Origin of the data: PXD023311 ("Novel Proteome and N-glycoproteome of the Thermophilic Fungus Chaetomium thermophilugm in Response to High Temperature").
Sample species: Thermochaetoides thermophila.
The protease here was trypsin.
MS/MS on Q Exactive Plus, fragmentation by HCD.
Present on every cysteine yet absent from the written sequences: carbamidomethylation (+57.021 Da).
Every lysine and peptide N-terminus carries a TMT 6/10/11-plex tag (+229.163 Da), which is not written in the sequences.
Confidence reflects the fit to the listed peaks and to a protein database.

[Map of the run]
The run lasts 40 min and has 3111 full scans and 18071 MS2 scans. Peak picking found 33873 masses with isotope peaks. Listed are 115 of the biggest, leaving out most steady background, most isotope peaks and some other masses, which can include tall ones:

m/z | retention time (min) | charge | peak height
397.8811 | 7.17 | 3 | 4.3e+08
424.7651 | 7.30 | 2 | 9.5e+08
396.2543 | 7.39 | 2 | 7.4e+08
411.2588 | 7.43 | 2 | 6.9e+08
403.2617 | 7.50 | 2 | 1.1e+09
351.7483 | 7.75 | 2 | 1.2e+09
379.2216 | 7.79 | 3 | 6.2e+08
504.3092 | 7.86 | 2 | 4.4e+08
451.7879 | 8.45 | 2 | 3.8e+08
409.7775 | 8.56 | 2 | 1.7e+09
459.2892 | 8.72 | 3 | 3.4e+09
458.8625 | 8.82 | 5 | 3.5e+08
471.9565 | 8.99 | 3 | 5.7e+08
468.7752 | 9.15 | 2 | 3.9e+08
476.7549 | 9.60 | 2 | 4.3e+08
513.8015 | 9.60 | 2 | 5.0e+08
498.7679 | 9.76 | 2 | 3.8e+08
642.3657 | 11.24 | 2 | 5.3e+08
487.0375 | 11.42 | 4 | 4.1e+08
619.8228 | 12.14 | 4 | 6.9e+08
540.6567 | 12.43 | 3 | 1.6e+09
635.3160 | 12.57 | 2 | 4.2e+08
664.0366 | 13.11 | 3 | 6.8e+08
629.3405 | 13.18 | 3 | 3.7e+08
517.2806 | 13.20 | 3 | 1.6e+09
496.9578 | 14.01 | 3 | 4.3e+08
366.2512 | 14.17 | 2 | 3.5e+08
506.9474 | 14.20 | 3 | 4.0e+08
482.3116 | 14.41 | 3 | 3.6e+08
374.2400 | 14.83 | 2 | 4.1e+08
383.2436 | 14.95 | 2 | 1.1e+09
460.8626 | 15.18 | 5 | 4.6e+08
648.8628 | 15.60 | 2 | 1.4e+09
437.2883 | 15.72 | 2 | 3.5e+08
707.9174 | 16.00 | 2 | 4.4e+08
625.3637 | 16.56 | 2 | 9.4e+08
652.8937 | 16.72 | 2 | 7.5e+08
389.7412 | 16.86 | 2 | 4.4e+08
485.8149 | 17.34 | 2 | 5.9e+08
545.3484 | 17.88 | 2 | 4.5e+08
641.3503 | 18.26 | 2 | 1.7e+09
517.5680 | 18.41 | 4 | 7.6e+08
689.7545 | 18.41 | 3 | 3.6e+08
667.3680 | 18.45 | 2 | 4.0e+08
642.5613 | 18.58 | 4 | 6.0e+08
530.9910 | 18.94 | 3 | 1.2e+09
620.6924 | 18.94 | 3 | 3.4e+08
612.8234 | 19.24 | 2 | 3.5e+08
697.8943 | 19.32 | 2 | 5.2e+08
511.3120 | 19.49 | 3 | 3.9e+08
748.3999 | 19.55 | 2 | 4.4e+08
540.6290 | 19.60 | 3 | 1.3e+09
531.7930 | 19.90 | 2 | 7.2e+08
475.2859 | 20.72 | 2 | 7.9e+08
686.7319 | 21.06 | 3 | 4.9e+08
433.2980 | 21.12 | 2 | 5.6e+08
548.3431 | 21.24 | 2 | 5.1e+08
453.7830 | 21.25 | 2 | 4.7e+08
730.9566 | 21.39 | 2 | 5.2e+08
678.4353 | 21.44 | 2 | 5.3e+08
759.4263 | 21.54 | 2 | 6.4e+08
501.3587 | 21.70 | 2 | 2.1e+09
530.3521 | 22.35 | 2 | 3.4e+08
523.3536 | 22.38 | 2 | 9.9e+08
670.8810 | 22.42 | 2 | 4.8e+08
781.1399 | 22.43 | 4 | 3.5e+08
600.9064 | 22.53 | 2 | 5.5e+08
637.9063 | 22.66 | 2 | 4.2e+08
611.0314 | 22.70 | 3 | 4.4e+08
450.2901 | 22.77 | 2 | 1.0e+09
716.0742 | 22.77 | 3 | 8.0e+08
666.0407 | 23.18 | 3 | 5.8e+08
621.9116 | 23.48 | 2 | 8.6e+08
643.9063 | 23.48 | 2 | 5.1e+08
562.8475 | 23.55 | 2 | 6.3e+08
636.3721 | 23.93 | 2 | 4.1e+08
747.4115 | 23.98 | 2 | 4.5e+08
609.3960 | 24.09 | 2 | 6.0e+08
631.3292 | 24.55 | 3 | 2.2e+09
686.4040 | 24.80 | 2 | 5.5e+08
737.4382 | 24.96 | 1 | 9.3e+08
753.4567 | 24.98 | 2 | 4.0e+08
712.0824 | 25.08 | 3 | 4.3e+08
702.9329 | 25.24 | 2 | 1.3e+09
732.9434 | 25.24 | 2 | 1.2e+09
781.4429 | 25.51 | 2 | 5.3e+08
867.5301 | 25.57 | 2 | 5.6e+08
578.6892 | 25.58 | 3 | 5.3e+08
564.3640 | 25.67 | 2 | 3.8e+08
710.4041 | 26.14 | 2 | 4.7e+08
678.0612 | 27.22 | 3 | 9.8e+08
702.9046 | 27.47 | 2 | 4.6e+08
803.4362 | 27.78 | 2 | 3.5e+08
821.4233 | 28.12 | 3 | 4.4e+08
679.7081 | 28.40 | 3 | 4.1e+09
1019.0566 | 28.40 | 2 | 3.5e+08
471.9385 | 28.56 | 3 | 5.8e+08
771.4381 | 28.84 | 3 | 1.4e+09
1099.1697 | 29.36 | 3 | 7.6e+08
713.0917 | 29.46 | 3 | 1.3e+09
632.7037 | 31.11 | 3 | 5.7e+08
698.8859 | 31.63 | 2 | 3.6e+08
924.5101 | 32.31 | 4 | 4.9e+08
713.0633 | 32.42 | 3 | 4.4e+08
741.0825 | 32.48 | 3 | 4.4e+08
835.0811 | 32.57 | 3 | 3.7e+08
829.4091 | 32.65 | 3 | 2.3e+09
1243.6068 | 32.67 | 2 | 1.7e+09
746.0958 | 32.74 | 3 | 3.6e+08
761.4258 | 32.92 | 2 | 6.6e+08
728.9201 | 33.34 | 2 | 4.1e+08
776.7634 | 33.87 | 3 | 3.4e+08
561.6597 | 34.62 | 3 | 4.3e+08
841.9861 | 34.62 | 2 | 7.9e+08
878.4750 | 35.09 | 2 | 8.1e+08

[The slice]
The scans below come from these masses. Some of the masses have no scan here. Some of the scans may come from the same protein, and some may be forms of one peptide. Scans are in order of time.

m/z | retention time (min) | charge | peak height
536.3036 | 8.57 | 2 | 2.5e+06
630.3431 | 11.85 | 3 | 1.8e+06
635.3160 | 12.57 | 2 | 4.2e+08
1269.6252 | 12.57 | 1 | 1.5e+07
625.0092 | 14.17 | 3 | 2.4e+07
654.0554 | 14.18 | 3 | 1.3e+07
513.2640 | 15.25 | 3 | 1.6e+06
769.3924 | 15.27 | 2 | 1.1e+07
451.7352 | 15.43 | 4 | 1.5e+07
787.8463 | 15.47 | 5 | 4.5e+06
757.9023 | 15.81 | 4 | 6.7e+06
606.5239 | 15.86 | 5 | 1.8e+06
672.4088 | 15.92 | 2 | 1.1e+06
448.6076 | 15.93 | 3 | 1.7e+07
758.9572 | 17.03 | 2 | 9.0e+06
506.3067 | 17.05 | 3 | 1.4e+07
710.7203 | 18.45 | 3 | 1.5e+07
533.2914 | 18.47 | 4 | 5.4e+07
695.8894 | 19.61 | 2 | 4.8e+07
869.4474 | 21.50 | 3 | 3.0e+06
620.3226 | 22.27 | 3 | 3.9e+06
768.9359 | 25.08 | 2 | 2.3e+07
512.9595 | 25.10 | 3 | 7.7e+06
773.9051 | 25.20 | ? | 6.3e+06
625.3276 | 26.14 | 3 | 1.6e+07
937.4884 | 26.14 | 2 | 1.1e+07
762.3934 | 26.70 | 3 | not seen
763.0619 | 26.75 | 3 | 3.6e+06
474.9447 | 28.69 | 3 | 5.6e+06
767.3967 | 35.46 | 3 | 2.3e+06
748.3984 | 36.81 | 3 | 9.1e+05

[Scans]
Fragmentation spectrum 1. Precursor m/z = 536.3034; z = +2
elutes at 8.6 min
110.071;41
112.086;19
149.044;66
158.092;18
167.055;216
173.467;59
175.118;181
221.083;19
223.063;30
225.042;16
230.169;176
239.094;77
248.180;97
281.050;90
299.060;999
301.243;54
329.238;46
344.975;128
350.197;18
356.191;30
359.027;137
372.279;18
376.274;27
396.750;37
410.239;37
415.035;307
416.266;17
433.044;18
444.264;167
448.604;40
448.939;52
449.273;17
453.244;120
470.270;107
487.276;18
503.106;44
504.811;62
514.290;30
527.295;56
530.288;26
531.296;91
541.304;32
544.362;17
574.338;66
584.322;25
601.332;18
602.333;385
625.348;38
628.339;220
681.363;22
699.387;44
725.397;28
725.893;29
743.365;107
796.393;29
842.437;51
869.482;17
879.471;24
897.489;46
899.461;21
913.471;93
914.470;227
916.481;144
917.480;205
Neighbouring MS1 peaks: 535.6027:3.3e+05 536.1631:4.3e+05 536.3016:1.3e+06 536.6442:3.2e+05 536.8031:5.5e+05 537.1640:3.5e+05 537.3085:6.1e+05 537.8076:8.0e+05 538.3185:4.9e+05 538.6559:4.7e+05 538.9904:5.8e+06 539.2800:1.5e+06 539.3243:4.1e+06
Sequences that fit: {"VDSAPPTR": "very strong, 99%"}
Peaks accounted for: 112.086 imm R-NH3, 158.092 y1-NH3, 175.118 y1, 230.169 intact tag, 301.243 a1, 329.238 b1, 356.191 y3-NH3, 416.266 a2, 444.264 b2, 453.244 y4-NH3, 470.270 y4, 527.295 prec-H2O++, 531.296 b3, 541.304 y5, 574.338 a4, 584.322 b4-H2O, 602.333 b4, 628.339 y6, 699.387 b5, 743.365 y7, 879.471 b7-H2O, 897.489 b7

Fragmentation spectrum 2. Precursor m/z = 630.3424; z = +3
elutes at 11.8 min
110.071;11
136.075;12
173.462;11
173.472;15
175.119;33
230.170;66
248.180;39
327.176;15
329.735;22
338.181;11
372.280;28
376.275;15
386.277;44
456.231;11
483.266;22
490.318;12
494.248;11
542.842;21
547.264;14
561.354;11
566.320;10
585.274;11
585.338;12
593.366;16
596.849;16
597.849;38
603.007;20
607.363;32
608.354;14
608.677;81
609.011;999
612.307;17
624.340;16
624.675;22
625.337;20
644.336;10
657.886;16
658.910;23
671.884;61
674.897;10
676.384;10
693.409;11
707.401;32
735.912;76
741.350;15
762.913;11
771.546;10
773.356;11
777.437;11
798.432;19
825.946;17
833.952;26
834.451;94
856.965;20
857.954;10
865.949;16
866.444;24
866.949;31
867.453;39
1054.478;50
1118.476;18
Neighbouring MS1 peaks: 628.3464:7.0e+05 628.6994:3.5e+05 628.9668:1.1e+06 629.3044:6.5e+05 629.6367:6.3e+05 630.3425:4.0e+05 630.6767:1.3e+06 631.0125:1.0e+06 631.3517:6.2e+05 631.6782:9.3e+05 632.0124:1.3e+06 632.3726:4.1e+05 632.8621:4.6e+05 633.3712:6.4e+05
Sequences that fit: {"AKLPSEEEAGPM[+15.9949]R": "very strong, 99%"}
Peaks accounted for: 175.119 y1, 230.170 intact tag, 329.735 b2++, 386.277 b3++, 483.266 y5-CH4SO, 542.842 b6++, 547.264 y5, 607.363 b7++, 609.011 prec-CH4SO+++, 612.307 y6-CH4SO, 624.340 prec-H2O+++, 624.675 prec-H2O+++ iso1, 671.884 b8++, 707.401 b9++, 735.912 b10++, 741.350 y7-CH4SO, 771.546 b3, 857.954 b12++, 1054.478 y10-CH4SO, 1118.476 y10

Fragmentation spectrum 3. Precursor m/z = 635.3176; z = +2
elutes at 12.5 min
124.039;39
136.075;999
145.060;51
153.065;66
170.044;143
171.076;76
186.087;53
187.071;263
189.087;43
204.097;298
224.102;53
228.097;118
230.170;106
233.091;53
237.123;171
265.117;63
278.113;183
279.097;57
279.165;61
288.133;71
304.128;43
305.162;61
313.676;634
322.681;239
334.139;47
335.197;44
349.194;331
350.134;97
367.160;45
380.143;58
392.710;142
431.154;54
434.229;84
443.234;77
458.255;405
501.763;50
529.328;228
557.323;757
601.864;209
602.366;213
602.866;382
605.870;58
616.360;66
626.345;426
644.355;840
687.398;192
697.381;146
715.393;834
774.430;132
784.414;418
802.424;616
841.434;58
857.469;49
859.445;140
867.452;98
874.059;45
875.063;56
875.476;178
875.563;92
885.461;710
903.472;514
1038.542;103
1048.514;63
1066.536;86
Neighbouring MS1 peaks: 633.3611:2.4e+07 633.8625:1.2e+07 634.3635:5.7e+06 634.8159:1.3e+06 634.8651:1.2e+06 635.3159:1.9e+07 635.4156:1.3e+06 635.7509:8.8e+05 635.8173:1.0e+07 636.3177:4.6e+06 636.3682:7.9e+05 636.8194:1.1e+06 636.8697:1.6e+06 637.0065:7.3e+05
Sequences that fit: {"GGNVSASTYNA": "very strong, 99%"}
Peaks accounted for: 136.075 imm Y, 171.076 internal ST-H2O, 186.087 y2-H2O, 187.071 y2-NH3, 189.087 internal ST, 204.097 y2, 230.170 intact tag, 237.123 internal TY-CO, 265.117 internal TY, 278.113 internal YN, 350.134 y3-NH3, 367.160 y3, 458.255 b3, 529.328 a4, 557.323 b4, 616.360 a5, 626.345 b5-H2O, 644.355 b5, 687.398 a6, 697.381 b6-H2O, 715.393 b6, 774.430 a7, 784.414 b7-H2O, 802.424 b7, 875.476 a8, 885.461 b8-H2O, 903.472 b8, 1038.542 a9, 1048.514 b9-H2O, 1066.536 b9

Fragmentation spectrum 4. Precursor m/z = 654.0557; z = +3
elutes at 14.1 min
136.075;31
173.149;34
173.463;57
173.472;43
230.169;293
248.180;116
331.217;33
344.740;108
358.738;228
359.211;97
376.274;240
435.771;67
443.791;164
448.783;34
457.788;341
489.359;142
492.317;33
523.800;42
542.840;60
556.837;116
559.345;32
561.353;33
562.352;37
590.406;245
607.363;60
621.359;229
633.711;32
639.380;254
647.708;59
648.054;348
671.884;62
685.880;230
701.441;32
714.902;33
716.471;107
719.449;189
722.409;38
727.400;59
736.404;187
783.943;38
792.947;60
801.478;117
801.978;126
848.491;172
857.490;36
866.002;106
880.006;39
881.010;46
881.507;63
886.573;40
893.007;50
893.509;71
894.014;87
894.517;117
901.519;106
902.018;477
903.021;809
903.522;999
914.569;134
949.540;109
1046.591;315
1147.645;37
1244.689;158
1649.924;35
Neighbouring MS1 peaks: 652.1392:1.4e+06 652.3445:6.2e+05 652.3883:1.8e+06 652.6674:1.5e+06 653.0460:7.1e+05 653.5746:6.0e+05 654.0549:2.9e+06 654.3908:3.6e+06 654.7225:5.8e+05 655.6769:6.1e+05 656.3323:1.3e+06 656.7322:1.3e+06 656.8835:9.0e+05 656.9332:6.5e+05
Sequences that fit: {"EKPTPTEETLK": "very strong, 99%"}
Peaks accounted for: 230.169 intact tag, 331.217 a1, 358.738 b2++, 359.211 b1, 376.274 y1, 448.783 b4-H2O++, 457.788 b4++, 489.359 y2, 523.800 y7++, 556.837 b6++, 590.406 y3, 621.359 b7++, 648.054 prec-H2O+++, 685.880 b8++, 701.441 y4-H2O, 716.471 b2, 719.449 y4, 727.400 b9-H2O++, 736.404 b9++, 783.943 b10-H2O++, 792.947 b10++, 801.478 y10++, 801.978 y10++ iso1, 848.491 y5, 886.573 a4, 914.569 b4, 949.540 y6, 1046.591 y7, 1147.645 y8, 1244.689 y9

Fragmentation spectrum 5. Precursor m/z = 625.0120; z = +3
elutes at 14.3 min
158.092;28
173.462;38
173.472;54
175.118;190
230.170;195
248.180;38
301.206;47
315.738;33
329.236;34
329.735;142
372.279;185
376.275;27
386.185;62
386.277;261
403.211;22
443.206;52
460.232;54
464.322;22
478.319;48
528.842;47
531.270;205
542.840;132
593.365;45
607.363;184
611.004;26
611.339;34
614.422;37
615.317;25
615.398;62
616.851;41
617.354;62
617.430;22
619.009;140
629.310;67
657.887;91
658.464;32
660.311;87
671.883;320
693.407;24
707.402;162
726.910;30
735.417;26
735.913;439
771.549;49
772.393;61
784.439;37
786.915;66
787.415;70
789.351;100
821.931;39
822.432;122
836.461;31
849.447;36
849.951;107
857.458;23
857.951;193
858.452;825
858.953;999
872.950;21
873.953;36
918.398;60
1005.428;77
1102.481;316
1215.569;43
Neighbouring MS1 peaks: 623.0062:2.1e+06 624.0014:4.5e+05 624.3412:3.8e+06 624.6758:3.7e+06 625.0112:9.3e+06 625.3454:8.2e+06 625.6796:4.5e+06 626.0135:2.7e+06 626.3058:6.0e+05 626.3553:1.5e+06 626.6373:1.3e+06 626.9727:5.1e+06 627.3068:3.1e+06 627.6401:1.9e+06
Against scan 2, the neutral mass is about 15.99 Da lighter. Shared peaks include that scan's b3, b3++, b6++, b7++, b8++, b9++, b10++ and y1. Moved by the same mass, divided by the ion's charge: that scan's b12++ to 849.951, y5 to 531.270, y10 to 1102.481.
Sequences that fit: {"AKLPSEEEAGPMR": "very strong, 99%"}
Peaks accounted for: 158.092 y1-NH3, 175.118 y1, 230.170 intact tag, 301.206 b1, 329.735 b2++, 386.185 y3-NH3, 386.277 b3++, 403.211 y3, 443.206 y4-NH3, 460.232 y4, 478.319 b5++, 531.270 y5, 542.840 b6++, 607.363 b7++, 619.009 prec-H2O+++, 658.464 b2, 660.311 y6, 671.883 b8++, 707.402 b9++, 726.910 b10-H2O++, 735.913 b10++, 771.549 b3, 784.439 b11++, 786.915 y12++, 787.415 y12++ iso1, 789.351 y7, 849.951 b12++, 918.398 y8, 1005.428 y9, 1102.481 y10, 1215.569 y11

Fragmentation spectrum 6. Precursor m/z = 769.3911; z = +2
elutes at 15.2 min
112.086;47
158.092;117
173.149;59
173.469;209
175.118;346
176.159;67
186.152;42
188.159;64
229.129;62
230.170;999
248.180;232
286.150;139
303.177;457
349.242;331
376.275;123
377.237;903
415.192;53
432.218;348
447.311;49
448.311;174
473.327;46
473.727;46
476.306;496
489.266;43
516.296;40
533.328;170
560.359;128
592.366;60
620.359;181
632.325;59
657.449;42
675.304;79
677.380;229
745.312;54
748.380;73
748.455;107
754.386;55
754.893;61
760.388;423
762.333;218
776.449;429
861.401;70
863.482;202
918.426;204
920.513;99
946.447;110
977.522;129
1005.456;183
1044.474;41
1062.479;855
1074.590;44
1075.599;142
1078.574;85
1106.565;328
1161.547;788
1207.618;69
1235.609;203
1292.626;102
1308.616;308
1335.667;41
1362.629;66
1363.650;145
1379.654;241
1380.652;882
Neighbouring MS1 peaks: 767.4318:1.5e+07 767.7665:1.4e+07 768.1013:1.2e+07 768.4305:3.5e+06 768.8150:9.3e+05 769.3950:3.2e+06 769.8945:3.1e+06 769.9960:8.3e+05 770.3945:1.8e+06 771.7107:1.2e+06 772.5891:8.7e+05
Sequences that fit: {"FVGSGVSGGEEGAR": "very strong, 99%"}
Peaks accounted for: 112.086 imm R-NH3, 158.092 y1-NH3, 175.118 y1, 229.129 y2-NH3, 230.170 intact tag, 286.150 y3-NH3, 303.177 y3, 349.242 a1, 377.237 b1, 415.192 y4-NH3, 432.218 y4, 448.311 a2, 476.306 b2, 533.328 b3, 592.366 a4, 620.359 b4, 675.304 y7, 677.380 b5, 745.312 y8-NH3, 748.455 a6, 760.388 prec-H2O++, 762.333 y8, 776.449 b6, 861.401 y9, 863.482 b7, 918.426 y10, 977.522 b9, 1005.456 y11, 1044.474 y12-H2O, 1062.479 y12, 1078.574 a10, 1106.565 b10, 1161.547 y13, 1207.618 a11, 1235.609 b11, 1292.626 b12

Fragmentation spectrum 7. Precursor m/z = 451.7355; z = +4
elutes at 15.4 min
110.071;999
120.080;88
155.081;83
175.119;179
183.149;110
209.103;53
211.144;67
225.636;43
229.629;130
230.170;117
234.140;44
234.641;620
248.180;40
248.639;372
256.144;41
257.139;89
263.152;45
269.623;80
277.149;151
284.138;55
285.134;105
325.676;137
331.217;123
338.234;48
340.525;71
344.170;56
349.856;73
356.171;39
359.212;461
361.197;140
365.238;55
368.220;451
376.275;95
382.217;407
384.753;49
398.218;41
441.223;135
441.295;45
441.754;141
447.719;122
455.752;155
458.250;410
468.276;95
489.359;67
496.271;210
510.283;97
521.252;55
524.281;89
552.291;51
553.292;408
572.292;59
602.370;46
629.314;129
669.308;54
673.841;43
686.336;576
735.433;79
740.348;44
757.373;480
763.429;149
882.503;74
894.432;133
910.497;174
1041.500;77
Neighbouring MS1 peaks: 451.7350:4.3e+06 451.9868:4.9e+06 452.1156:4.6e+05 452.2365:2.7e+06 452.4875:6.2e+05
Sequences that fit: {"EHGPIFHAGGNPWR": "very strong, 99%"}
Peaks accounted for: 110.071 imm H, 120.080 imm F, 155.081 internal GP, 175.119 y1, 183.149 internal PI-CO, 209.103 internal HA, 211.144 internal PI, 229.629 y3++, 230.170 intact tag, 248.639 b2++, 256.144 internal PW-CO, 257.139 internal FH-CO, 277.149 b3++, 284.138 internal PW, 285.134 internal FH, 325.676 b4++, 331.217 a1, 344.170 y2-NH3, 349.856 b7+++, 356.171 internal FHA, 359.212 b1, 361.197 y2, 382.217 b5++, 398.218 internal IFH, 441.223 y3-NH3, 447.719 y8++, 455.752 b6++, 458.250 y3, 468.276 a2, 496.271 b2, 521.252 y9++, 524.281 b7++, 553.292 b3, 572.292 y4, 629.314 y5, 669.308 y6-NH3, 673.841 b11++, 686.336 y6, 735.433 a5, 740.348 y7-NH3, 757.373 y7, 763.429 b5, 882.503 a6, 894.432 y8, 910.497 b6, 1041.500 y9

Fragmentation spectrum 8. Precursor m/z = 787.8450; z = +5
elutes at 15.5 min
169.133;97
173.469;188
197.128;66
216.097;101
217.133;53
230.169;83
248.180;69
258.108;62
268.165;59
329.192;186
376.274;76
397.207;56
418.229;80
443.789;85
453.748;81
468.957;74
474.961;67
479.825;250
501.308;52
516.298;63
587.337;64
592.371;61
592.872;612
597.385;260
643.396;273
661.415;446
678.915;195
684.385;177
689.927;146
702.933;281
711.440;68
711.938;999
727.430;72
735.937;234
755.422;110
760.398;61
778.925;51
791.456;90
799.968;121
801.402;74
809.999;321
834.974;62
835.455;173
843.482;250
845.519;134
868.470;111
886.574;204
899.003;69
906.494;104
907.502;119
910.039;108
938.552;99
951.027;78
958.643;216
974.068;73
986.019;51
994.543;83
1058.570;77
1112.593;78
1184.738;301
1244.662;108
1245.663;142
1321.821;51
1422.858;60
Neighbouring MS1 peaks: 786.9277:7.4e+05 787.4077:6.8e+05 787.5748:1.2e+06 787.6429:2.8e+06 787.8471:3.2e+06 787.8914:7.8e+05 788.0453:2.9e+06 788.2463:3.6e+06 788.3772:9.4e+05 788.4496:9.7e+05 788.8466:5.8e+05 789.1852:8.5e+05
Sequences that fit: {"KTPTPPLQTPVAEGASSQSQNATPEPQKK at M+1": "very strong, 99%"}
Peaks accounted for: 169.133 internal PV-CO, 197.128 internal PV, 216.097 internal SQ, 230.169 intact tag, 258.108 internal AEG, 268.165 internal PVA, 376.274 y1, 397.207 internal TPTP, 443.789 b4++, 479.825 y4++, 592.872 y6++, 597.385 b7++, 643.396 y7++, 661.415 b8++, 678.915 y8++, 702.933 b9-H2O++, 711.938 b9++, 727.430 y9-NH3++, 735.937 y9++, 791.456 y10-NH3++, 799.968 y10++, 809.999 b11++, 834.974 y11-NH3++, 843.482 y11++, 845.519 b12++, 886.574 b4, 899.003 y12-NH3++, 907.502 y12++, 910.039 b13++, 938.552 b14++, 951.027 y13++, 958.643 y4, 974.068 b15++, 994.543 y14++, 1058.570 y16++, 1184.738 y6, 1321.821 b8, 1422.858 b9

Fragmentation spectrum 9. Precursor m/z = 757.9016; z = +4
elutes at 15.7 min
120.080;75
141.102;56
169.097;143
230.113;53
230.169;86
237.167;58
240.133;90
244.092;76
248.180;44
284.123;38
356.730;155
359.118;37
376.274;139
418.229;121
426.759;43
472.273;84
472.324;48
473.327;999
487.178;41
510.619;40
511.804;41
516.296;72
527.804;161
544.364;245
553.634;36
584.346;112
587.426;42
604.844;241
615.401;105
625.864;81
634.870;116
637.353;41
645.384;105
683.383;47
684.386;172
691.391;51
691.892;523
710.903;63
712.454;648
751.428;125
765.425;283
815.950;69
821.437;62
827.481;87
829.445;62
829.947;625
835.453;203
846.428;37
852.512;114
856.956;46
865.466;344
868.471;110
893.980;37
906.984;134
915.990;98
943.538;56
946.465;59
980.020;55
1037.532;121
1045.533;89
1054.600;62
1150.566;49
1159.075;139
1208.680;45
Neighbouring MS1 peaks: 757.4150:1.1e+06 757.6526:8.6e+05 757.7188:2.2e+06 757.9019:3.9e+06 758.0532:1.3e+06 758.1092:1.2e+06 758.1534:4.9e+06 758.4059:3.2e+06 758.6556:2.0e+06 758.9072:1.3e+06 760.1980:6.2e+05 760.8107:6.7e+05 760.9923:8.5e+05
Sequences that fit: {"KHGGTDLTNFEATQDQDPAAPK": "very strong, 99%"}
Peaks accounted for: 120.080 imm F, 141.102 internal PA-CO, 169.097 internal PA, 230.113 internal TQ, 230.169 intact tag, 237.167 y2++, 240.133 internal PAA, 244.092 internal QD, 284.123 internal DPA, 356.730 y5++, 359.118 internal DQD, 376.274 y1, 473.327 y2, 487.178 internal QDQD, 510.619 b10+++, 527.804 b6++, 544.364 y3, 553.634 b11+++, 584.346 b7++, 587.426 b1, 615.401 y4, 625.864 b8-H2O++, 634.870 b8++, 683.383 b9-NH3++, 691.892 b9++, 712.454 y5, 765.425 b10++, 821.437 b11-NH3++, 827.481 y6, 829.947 b11++, 856.956 b12-NH3++, 865.466 b12++, 906.984 b13-H2O++, 915.990 b13++, 980.020 b14++, 1037.532 b15++, 1054.600 b6, 1150.566 b17-NH3++, 1159.075 b17++

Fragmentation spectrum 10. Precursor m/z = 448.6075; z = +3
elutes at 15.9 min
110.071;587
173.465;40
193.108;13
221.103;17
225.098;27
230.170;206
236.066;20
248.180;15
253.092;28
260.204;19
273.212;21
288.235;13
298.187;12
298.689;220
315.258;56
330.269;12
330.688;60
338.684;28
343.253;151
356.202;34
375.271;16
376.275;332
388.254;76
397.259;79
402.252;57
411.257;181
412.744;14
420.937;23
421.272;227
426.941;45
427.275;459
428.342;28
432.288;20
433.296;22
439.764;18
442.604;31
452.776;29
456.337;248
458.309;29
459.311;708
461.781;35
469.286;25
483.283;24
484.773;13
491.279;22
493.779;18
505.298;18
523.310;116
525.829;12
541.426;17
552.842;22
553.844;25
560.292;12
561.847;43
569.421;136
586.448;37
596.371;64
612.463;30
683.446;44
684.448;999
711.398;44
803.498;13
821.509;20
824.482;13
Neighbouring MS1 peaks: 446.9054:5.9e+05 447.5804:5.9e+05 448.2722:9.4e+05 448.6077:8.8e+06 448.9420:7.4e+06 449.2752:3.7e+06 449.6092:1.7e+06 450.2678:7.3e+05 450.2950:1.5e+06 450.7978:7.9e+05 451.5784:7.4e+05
Sequences that fit: {"IILDHM[+15.9949]K": "very strong, 99%"}
Peaks accounted for: 110.071 imm H, 225.098 internal DH-CO, 230.170 intact tag, 253.092 internal DH, 298.689 y3-CH4SO++, 315.258 a1, 330.688 y3++, 343.253 b1, 376.275 y1, 402.252 b5-H2O++, 411.257 b5++, 427.275 prec-CH4SO+++, 428.342 a2, 442.604 prec-H2O+++, 456.337 b2, 459.311 y2-CH4SO, 484.773 b6++, 505.298 y2-H2O, 523.310 y2, 541.426 a3, 569.421 b3, 596.371 y3-CH4SO, 684.448 b4, 711.398 y4-CH4SO, 803.498 b5-H2O, 821.509 b5, 824.482 y5-CH4SO

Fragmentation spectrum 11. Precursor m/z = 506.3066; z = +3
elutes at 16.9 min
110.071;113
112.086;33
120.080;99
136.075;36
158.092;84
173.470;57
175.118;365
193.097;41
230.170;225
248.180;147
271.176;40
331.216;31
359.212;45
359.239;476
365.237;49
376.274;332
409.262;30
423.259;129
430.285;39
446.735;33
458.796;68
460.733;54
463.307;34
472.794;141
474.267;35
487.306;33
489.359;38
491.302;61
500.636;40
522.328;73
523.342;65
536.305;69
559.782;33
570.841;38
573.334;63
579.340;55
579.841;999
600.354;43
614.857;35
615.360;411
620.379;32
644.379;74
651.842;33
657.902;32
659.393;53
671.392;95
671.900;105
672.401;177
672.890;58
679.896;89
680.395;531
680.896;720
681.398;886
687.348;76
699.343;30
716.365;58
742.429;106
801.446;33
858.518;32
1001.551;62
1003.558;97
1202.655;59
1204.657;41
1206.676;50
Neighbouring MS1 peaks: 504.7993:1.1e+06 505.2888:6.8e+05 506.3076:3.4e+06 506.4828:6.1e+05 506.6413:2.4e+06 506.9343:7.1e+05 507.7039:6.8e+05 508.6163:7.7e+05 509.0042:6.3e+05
Sequences that fit: {"EKEVVDALR": "very strong, 99%"}
Peaks accounted for: 112.086 imm R-NH3, 158.092 y1-NH3, 175.118 y1, 230.170 intact tag, 271.176 y2-NH3, 331.216 a1, 359.212 b1, 359.239 y3, 423.259 b3++, 472.794 b4++, 474.267 y4, 500.636 prec-NH3+++, 522.328 b5++, 570.841 b6-H2O++, 573.334 y5, 579.841 b6++, 615.360 b7++, 671.900 b8++, 672.401 y6, 801.446 y7

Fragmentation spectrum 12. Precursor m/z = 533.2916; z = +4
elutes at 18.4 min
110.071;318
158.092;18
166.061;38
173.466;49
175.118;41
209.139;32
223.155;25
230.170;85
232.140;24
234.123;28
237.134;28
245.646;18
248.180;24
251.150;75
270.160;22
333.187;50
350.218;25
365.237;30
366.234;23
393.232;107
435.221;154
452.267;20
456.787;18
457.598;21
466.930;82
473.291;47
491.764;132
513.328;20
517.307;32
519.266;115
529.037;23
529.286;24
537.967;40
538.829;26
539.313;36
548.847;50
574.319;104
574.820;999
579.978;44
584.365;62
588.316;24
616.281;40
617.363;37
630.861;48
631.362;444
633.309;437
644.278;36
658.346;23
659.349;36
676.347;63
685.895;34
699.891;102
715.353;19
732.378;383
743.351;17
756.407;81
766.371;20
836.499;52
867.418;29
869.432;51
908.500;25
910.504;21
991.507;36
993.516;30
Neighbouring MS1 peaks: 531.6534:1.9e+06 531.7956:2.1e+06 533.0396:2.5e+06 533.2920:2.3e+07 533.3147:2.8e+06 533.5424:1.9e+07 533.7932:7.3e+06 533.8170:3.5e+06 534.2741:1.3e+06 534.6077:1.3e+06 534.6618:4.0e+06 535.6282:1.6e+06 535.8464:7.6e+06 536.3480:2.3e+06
Sequences that fit: {"YPADKDIHVNWTGR": "very strong, 99%"}
Peaks accounted for: 110.071 imm H, 158.092 y1-NH3, 175.118 y1, 209.139 internal HV-CO, 223.155 internal IH-CO, 230.170 intact tag, 232.140 y2, 237.134 internal HV, 251.150 internal IH, 333.187 y3, 350.218 internal IHV, 365.237 a1, 393.232 b1, 435.221 y7++, 466.930 b8+++, 473.291 internal DK, 491.764 y8++, 517.307 b5++, 519.266 y4, 529.037 prec-NH3++++, 529.286 prec-NH3++++ iso1, 537.967 b10+++, 574.820 b6++, 579.978 y13+++, 588.316 internal DKD, 616.281 y5-NH3, 631.362 b7++, 633.309 y5, 676.347 b4, 699.891 b8++, 715.353 y6-NH3, 732.378 y6, 756.407 internal PADKD, 869.432 y7

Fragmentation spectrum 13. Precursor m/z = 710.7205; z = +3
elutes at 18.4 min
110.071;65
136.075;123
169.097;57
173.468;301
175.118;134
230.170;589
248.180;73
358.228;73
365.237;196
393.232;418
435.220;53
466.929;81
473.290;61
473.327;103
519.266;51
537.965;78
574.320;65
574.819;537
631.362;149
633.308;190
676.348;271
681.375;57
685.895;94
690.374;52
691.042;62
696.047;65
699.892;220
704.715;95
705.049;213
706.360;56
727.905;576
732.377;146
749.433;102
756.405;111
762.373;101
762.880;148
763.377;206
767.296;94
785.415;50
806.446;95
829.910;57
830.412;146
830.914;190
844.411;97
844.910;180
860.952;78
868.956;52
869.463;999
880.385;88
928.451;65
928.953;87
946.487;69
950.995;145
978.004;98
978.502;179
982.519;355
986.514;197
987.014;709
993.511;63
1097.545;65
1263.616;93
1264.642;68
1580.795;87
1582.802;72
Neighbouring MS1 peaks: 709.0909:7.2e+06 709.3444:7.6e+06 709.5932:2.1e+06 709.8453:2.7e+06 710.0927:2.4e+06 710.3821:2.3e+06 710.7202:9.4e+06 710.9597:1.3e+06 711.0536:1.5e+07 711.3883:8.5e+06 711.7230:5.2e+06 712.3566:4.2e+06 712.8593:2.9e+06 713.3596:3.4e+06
Same neutral mass as scan 12, at another charge and at about the same time. Recurring here: scan 12's b6++, b7++, b8++, y1, y4, y5, y6 and y7++.
Sequences that fit: {"YPADKDIHVNWTGR": "very strong, 99%"}
Peaks accounted for: 110.071 imm H, 136.075 imm Y, 169.097 internal PA, 175.118 y1, 230.170 intact tag, 365.237 a1, 393.232 b1, 435.220 y7++, 473.290 internal DK, 519.266 y4, 574.819 b6++, 631.362 b7++, 633.308 y5, 676.348 b4, 699.892 b8++, 704.715 prec-H2O+++, 705.049 prec-NH3+++, 727.905 y10++, 732.377 y6, 756.405 internal PADKD, 785.415 y11++, 806.446 b10++, 860.952 y13-NH3++, 869.463 y13++, 982.519 y8, 1097.545 y9

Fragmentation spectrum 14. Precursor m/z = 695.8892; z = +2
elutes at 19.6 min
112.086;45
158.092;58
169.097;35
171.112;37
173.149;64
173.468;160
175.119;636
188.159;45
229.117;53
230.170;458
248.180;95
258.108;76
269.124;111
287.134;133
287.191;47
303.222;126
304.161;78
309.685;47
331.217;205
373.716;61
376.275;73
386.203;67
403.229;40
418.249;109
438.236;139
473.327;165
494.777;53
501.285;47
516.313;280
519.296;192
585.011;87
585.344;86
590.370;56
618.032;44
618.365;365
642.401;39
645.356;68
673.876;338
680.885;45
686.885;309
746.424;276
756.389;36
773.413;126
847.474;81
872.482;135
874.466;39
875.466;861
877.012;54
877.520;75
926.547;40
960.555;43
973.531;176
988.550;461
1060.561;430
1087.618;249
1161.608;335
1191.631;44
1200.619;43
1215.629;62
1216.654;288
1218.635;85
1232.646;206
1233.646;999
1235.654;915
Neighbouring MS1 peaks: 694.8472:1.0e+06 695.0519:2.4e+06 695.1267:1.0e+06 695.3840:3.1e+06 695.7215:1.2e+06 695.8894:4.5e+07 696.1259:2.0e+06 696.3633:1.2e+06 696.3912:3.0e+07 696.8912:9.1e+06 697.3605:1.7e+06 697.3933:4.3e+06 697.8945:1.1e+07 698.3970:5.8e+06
Sequences that fit: {"TSTVQELVER": "very strong, 99%"}
Peaks accounted for: 112.086 imm R-NH3, 158.092 y1-NH3, 175.119 y1, 229.117 internal VE, 230.170 intact tag, 258.108 internal QE, 287.134 y2-NH3, 303.222 a1, 304.161 y2, 331.217 b1, 386.203 y3-NH3, 403.229 y3, 418.249 b2, 501.285 b3-H2O, 516.313 y4, 519.296 b3, 590.370 a4, 618.365 b4, 645.356 y5, 686.885 prec-H2O++, 746.424 b5, 756.389 y6-NH3, 773.413 y6, 847.474 a6, 872.482 y7, 875.466 b6, 960.555 a7, 973.531 y8, 988.550 b7, 1060.561 y9, 1087.618 b8, 1216.654 b9

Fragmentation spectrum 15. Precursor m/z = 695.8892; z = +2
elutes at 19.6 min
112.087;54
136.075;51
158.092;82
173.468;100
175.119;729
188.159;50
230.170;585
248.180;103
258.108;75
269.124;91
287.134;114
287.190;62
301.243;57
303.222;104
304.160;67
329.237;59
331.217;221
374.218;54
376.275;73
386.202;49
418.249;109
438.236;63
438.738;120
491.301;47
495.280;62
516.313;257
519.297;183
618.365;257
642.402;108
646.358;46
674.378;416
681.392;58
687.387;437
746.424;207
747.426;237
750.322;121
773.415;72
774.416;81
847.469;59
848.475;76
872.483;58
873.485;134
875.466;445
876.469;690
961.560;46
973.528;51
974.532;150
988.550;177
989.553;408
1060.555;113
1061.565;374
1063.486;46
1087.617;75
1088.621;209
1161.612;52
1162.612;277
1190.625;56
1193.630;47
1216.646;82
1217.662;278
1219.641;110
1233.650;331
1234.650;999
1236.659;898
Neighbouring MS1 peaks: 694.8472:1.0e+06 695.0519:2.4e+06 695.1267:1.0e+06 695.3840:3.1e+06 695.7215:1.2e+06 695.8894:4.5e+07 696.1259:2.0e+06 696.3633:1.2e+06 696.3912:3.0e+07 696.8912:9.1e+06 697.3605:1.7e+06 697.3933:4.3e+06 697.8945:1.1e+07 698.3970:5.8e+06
Same precursor as scan 14 and at about the same time. Shared peaks include scan 14's b8, y1, y2, y4, y6, y7, y8 and y9.
Sequences that fit: {"TSTVQELVER": "very strong, 99%"}
Peaks accounted for: 112.087 imm R-NH3, 158.092 y1-NH3, 175.119 y1, 230.170 intact tag, 287.134 y2-NH3, 303.222 a1, 304.160 y2, 331.217 b1, 386.202 y3-NH3, 418.249 b2, 491.301 a3, 516.313 y4, 519.297 b3, 618.365 b4, 746.424 b5, 773.415 y6, 847.469 a6, 872.483 y7, 875.466 b6, 973.528 y8, 988.550 b7, 1060.555 y9, 1087.617 b8

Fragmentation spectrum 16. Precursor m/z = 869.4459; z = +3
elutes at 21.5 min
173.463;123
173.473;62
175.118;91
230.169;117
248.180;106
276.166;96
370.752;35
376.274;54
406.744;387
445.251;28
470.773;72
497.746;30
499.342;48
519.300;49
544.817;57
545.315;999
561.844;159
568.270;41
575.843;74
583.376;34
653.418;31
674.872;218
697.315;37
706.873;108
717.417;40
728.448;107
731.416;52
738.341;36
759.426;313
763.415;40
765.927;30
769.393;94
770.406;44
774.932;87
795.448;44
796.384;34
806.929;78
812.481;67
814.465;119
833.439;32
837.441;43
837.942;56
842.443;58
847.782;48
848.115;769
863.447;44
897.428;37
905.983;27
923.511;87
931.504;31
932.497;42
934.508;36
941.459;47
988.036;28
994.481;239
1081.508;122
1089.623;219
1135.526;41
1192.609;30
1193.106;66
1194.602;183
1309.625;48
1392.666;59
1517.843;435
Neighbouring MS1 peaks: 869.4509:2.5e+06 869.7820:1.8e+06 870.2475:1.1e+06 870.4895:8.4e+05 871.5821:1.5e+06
Sequences that fit: {"TIRPDQPIM[+15.9949]DLSPTVEETYR": "very strong, 99%"}
Peaks accounted for: 175.118 y1, 230.169 intact tag, 406.744 b5++, 470.773 b6++, 497.746 y8++, 519.300 b7++, 568.270 y4, 575.843 b8++, 583.376 b3-NH3, 697.315 y5, 706.873 b10++, 763.415 b11++, 795.448 b5-NH3, 796.384 y6, 806.929 b12++, 812.481 b5, 848.115 prec-CH4SO+++, 863.447 prec-H2O+++, 897.428 y7, 905.983 b14++, 923.511 b6-NH3, 994.481 y8, 1081.508 y9, 1194.602 y10, 1309.625 y11, 1392.666 y12-CH4SO

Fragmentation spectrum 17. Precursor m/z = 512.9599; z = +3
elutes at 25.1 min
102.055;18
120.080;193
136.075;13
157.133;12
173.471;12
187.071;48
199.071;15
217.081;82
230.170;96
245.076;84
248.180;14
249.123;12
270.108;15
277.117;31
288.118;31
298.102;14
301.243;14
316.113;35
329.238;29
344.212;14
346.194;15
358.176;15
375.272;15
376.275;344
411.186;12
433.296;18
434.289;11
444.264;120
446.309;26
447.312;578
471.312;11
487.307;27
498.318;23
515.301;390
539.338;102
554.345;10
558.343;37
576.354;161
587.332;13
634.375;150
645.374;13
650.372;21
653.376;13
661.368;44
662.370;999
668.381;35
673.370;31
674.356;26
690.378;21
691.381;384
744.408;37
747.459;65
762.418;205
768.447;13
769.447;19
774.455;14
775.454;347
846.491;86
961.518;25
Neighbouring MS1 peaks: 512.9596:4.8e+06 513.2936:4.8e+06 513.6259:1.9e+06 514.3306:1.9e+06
Sequences that fit: {"VDAFLAN[+0.9840]EAK": "very strong, 99%"}
Peaks accounted for: 102.055 imm E, 120.080 imm F, 187.071 internal DA, 217.081 internal N[+0.9840]E-CO, 230.170 intact tag, 245.076 internal N[+0.9840]E, 298.102 internal AN[+0.9840]E-H2O, 301.243 a1, 316.113 internal AN[+0.9840]E, 329.238 b1, 346.194 y4++, 376.275 y1, 444.264 b2, 447.312 y2, 487.307 a3, 515.301 b3, 558.343 y3-H2O, 576.354 y3, 634.375 a4, 662.370 b4, 673.370 y4-H2O, 674.356 y4-NH3, 691.381 y4, 744.408 y5-H2O, 747.459 a5, 762.418 y5, 775.454 b5, 846.491 b6, 961.518 b7

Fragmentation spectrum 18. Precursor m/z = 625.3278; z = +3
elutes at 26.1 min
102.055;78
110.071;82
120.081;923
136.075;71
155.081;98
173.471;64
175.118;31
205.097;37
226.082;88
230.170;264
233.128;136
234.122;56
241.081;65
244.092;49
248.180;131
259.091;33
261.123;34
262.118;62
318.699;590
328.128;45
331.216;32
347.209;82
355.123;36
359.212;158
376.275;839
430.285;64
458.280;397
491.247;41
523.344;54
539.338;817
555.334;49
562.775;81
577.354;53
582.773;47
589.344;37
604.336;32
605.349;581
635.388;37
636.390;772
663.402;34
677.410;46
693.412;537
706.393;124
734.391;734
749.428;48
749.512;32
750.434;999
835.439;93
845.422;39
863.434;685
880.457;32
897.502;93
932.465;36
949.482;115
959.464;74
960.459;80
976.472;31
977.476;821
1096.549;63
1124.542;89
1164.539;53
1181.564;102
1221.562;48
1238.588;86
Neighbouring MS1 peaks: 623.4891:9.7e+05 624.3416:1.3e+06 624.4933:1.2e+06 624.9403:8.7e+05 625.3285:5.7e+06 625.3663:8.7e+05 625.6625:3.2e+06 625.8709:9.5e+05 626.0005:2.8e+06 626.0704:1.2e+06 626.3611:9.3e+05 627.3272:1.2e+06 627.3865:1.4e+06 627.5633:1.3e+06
Sequences that fit: {"EVFEENFGGPYK": "very strong, 99%"}
Peaks accounted for: 102.055 imm E, 120.081 imm F, 136.075 imm Y, 155.081 internal GP, 205.097 internal FG, 226.082 internal EN-H2O, 230.170 intact tag, 233.128 internal PY-CO, 234.122 internal NF-CO, 241.081 internal EE-H2O, 244.092 internal EN, 259.091 internal EE, 261.123 internal PY, 262.118 internal NF, 318.699 y3++, 331.216 a1, 347.209 y4++, 359.212 b1, 376.275 y1, 430.285 a2, 458.280 b2, 539.338 y2, 577.354 a3, 605.349 b3, 636.390 y3, 693.412 y4, 706.393 a4, 734.391 b4, 750.434 y5, 835.439 a5, 845.422 b5-H2O, 863.434 b5, 897.502 y6, 949.482 a6, 959.464 b6-H2O, 977.476 b6, 1096.549 a7, 1124.542 b7, 1164.539 b8-NH3, 1181.564 b8, 1221.562 b9-NH3, 1238.588 b9

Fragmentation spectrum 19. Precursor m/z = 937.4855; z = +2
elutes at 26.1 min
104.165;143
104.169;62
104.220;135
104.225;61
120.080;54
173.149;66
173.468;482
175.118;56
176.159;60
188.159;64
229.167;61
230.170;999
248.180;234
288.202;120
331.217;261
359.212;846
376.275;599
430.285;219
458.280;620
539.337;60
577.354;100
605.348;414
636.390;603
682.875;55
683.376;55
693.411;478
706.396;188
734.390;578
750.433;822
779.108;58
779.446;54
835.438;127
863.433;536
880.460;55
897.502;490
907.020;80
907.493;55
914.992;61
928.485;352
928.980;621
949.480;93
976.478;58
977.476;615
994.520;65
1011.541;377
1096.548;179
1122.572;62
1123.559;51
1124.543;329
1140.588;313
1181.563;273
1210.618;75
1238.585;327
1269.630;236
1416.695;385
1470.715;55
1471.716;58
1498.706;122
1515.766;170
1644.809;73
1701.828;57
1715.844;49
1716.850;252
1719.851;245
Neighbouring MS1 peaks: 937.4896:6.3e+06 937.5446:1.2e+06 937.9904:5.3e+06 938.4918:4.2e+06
Same neutral mass as scan 18, at another charge and at about the same time. The peaks in common include that scan's b8, b9, y1, y2, y3, y4, y5 and y6.
Sequences that fit: {"EVFEENFGGPYK": "very strong, 99%"}
Peaks accounted for: 120.080 imm F, 230.170 intact tag, 331.217 a1, 359.212 b1, 376.275 y1, 430.285 a2, 458.280 b2, 539.337 y2, 577.354 a3, 605.348 b3, 636.390 y3, 693.411 y4, 706.396 a4, 734.390 b4, 750.433 y5, 835.438 a5, 863.433 b5, 897.502 y6, 928.485 prec-H2O++, 928.980 prec-NH3++, 949.480 a6, 977.476 b6, 994.520 y7-NH3, 1011.541 y7, 1096.548 a7, 1122.572 y8-H2O, 1123.559 y8-NH3, 1124.543 b7, 1140.588 y8, 1181.563 b8, 1238.585 b9, 1269.630 y9, 1416.695 y10, 1470.715 a11, 1471.716 a11 iso1, 1498.706 b11, 1515.766 y11

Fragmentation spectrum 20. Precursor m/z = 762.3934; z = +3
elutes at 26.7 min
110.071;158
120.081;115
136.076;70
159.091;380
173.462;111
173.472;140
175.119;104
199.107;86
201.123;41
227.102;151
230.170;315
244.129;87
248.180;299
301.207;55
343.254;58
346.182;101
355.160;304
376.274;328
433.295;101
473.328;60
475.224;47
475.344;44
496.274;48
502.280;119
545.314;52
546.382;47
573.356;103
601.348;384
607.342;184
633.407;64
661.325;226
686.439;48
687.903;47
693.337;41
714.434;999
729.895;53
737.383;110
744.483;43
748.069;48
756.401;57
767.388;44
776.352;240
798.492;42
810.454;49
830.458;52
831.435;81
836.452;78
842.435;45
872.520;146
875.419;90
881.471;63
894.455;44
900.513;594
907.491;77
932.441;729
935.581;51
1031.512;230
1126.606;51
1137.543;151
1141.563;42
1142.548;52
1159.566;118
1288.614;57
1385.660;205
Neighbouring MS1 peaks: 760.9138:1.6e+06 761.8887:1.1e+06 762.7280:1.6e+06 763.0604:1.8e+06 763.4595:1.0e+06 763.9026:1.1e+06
Sequences that fit: {"SQGVLWPEQVGVDSVEGNR": "very strong, 99%"}
Peaks accounted for: 159.091 imm W, 175.119 y1, 199.107 internal PE-CO, 227.102 internal PE, 230.170 intact tag, 346.182 y3, 355.160 internal PEQ, 475.224 y4, 502.280 b3, 573.356 a4, 601.348 b4, 661.325 y6, 686.439 a5, 693.337 y13++, 714.434 b5, 776.352 y7, 872.520 a6, 875.419 y8, 900.513 b6, 932.441 y9, 1031.512 y10, 1126.606 b8, 1141.563 y11-H2O, 1142.548 y11-NH3, 1159.566 y11, 1288.614 y12, 1385.660 y13

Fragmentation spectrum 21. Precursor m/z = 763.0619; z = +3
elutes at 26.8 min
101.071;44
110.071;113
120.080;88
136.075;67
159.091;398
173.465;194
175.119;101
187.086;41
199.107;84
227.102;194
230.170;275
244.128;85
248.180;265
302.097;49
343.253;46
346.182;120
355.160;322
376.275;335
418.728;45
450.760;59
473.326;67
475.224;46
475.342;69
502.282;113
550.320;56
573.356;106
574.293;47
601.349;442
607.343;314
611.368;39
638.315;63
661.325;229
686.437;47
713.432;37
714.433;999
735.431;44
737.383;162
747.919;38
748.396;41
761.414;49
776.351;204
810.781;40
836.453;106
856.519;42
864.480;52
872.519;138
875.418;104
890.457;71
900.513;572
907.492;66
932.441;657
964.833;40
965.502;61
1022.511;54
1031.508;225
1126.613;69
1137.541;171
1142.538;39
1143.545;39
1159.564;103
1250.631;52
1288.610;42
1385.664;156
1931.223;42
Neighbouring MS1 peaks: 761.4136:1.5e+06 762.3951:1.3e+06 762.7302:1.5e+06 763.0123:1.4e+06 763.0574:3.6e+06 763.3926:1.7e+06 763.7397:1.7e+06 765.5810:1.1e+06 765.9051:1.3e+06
Sequences that fit: {"SQGVLWPEQVGVDSVEGNR at M+2": "very strong, 99%"}
Peaks accounted for: 101.071 imm Q, 159.091 imm W, 175.119 y1, 199.107 internal PE-CO, 227.102 internal PE, 230.170 intact tag, 346.182 y3, 355.160 internal PEQ, 475.224 y4, 502.282 b3, 573.356 a4, 574.293 y5, 601.349 b4, 661.325 y6, 686.437 a5, 714.433 b5, 776.351 y7, 872.519 a6, 875.418 y8, 900.513 b6, 932.441 y9, 1031.508 y10, 1126.613 b8, 1142.538 y11-NH3, 1143.545 y11-NH3 iso1, 1159.564 y11, 1288.610 y12, 1385.664 y13

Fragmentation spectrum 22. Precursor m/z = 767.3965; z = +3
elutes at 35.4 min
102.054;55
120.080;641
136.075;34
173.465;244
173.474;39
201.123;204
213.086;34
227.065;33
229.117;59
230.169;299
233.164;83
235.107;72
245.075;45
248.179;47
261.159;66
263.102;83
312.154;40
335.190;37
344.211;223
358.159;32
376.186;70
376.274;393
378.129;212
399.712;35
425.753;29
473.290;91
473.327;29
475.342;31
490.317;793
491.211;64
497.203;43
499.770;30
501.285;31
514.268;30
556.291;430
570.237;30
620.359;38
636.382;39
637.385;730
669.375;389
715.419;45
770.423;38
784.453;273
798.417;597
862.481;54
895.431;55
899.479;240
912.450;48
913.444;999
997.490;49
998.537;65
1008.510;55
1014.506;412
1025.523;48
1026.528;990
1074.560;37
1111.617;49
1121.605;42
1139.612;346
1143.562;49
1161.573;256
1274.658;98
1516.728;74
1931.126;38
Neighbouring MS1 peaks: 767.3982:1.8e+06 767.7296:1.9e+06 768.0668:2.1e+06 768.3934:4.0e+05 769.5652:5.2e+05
Sequences that fit: {"NPDLEN[+0.9840]LLFDDFFNK": "very strong, 99%"}
Peaks accounted for: 102.054 imm E, 120.080 imm F, 201.123 internal DL-CO, 213.086 internal PD, 227.065 internal EN[+0.9840]-H2O, 229.117 internal DL, 230.169 intact tag, 233.164 internal LF-CO, 235.107 internal FD-CO, 245.075 internal EN[+0.9840], 261.159 internal LF, 263.102 internal FD, 344.211 b1, 358.159 internal DLE, 376.186 internal LFD, 376.274 y1, 378.129 internal FDD, 473.290 y2-NH3, 490.317 y2, 491.211 internal LFDD, 556.291 b3, 570.237 internal PDLEN[+0.9840], 620.359 y3-NH3, 637.385 y3, 669.375 b4, 770.423 a5, 784.453 y4, 798.417 b5, 895.431 b6-H2O, 899.479 y5, 913.444 b6, 998.537 a7, 1008.510 b7-H2O, 1014.506 y6, 1026.528 b7, 1111.617 a8, 1121.605 b8-H2O, 1139.612 b8, 1143.562 y7-H2O, 1161.573 y7, 1274.658 y8, 1516.728 b11

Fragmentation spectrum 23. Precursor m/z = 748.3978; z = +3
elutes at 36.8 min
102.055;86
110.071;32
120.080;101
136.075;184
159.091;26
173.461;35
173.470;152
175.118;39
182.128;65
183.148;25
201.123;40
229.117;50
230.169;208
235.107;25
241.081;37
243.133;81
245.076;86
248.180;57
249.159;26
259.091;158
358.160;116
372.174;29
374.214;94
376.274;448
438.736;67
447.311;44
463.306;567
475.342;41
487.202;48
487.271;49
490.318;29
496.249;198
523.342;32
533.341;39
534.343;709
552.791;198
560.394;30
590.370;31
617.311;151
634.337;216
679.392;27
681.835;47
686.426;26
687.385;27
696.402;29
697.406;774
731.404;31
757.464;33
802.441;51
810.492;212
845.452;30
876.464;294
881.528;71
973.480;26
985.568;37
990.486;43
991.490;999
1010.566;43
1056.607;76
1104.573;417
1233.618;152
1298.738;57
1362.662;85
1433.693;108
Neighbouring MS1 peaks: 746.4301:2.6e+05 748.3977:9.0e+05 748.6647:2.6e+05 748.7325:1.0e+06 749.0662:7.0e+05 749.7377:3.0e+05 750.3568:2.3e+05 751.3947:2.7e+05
Sequences that fit: {"EQFLEDLEQ[+0.9840]ALYASK": "very strong, 99%"}
Peaks accounted for: 102.055 imm E, 120.080 imm F, 136.075 imm Y, 201.123 internal DL-CO, 229.117 internal DL, 230.169 intact tag, 235.107 internal YA, 241.081 internal EQ[+0.9840]-H2O, 243.133 internal LE, 245.076 internal ED, 259.091 internal EQ[+0.9840], 358.160 internal LED, 372.174 internal LEQ[+0.9840], 376.274 y1, 463.306 y2, 487.202 internal EDLE, 487.271 b2, 534.343 y3, 617.311 b3-NH3, 634.337 b3, 679.392 y4-H2O, 697.406 y4, 810.492 y5, 876.464 b5, 881.528 y6, 973.480 b6-H2O, 991.490 b6, 1010.566 y7, 1104.573 b7, 1233.618 b8, 1362.662 b9, 1433.693 b10

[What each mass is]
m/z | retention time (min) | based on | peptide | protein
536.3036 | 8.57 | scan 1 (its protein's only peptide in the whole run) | VDSAPPTR | Putative flocculation suppression protein (G0RY47) (rests on one peptide)
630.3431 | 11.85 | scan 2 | AKLPSEEEAGPM[+15.9949]R | ubiquitinyl hydrolase 1 (G0SF90)
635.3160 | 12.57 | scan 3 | GGNVSASTYNA | 6-phosphogluconate dehydrogenase, decarboxylating (G0SEZ8)
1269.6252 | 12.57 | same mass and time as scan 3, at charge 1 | GGNVSASTYNA | 6-phosphogluconate dehydrogenase, decarboxylating (G0SEZ8)
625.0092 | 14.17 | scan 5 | AKLPSEEEAGPMR | ubiquitinyl hydrolase 1 (G0SF90)
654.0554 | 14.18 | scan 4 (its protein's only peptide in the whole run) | EKPTPTEETLK | Very long-chain fatty acid transport protein (G0SAT4) (rests on one peptide)
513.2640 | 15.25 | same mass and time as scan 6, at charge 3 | FVGSGVSGGEEGAR | 6-phosphogluconate dehydrogenase, decarboxylating (G0SEZ8)
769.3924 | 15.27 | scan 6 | FVGSGVSGGEEGAR | 6-phosphogluconate dehydrogenase, decarboxylating (G0SEZ8)
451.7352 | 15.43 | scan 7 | EHGPIFHAGGNPWR | ubiquitinyl hydrolase 1 (G0SF90)
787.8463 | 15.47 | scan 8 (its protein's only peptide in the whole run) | KTPTPPLQTPVAEGASSQSQNATPEPQKK at M+1 | Maintenance of telomere capping protein 1 (G0SI47) (rests on one peptide)
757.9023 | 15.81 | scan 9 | KHGGTDLTNFEATQDQDPAAPK | ubiquitinyl hydrolase 1 (G0SF90)
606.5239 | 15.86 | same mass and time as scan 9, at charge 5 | KHGGTDLTNFEATQDQDPAAPK | ubiquitinyl hydrolase 1 (G0SF90)
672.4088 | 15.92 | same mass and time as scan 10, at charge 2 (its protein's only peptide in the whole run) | IILDHM[+15.9949]K | Cytochrome c oxidase-like protein (G0S1N2) (rests on one peptide)
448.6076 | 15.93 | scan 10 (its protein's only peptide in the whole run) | IILDHM[+15.9949]K | Cytochrome c oxidase-like protein (G0S1N2) (rests on one peptide)
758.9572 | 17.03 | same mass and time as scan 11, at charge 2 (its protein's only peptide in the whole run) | EKEVVDALR | NUP188 (rests on one peptide)
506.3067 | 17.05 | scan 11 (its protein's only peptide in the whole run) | EKEVVDALR | NUP188 (rests on one peptide)
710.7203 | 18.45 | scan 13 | YPADKDIHVNWTGR | 6-phosphogluconate dehydrogenase, decarboxylating (G0SEZ8)
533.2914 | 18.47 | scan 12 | YPADKDIHVNWTGR | 6-phosphogluconate dehydrogenase, decarboxylating (G0SEZ8)
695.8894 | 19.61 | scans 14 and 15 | TSTVQELVER | ubiquitinyl hydrolase 1 (G0SF90)
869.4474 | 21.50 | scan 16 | TIRPDQPIM[+15.9949]DLSPTVEETYR | ubiquitinyl hydrolase 1 (G0SF90)
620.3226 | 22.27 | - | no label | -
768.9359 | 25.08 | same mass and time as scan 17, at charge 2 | VDAFLAN[+0.9840]EAK | 6-phosphogluconate dehydrogenase, decarboxylating (G0SEZ8)
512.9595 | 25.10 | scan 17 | VDAFLAN[+0.9840]EAK | 6-phosphogluconate dehydrogenase, decarboxylating (G0SEZ8)
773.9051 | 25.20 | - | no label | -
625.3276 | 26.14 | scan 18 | EVFEENFGGPYK | ubiquitinyl hydrolase 1 (G0SF90)
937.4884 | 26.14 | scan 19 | EVFEENFGGPYK | ubiquitinyl hydrolase 1 (G0SF90)
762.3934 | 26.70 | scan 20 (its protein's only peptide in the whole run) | SQGVLWPEQVGVDSVEGNR | Hydrolase-like protein (G0RY67) (rests on one peptide)
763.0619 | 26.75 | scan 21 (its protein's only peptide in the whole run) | SQGVLWPEQVGVDSVEGNR at M+2 | Hydrolase-like protein (G0RY67) (rests on one peptide)
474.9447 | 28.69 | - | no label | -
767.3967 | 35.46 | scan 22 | NPDLEN[+0.9840]LLFDDFFNK | 6-phosphogluconate dehydrogenase, decarboxylating (G0SEZ8)
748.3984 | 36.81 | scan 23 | EQFLEDLEQ[+0.9840]ALYASK | 6-phosphogluconate dehydrogenase, decarboxylating (G0SEZ8)

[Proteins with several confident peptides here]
- Scans 2, 5, 7, 9, 14, 15, 16, 18 and 19: 6 peptides of ubiquitinyl hydrolase 1 (CTHT_0061210, G0SF90, Chaetomium thermophilum). These scans cover residues 113-126, 534-545, 631-652, 659-668, 692-711 and 1033-1045 of its 1195 residues.
- Scans 3, 6, 12, 13, 17, 22 and 23: 6 peptides of 6-phosphogluconate dehydrogenase, decarboxylating (CTHT_0060270, G0SEZ8, Chaetomium thermophilum). These scans cover residues 77-86, 161-174, 355-369, 421-435 and 504-528 of its 528 residues.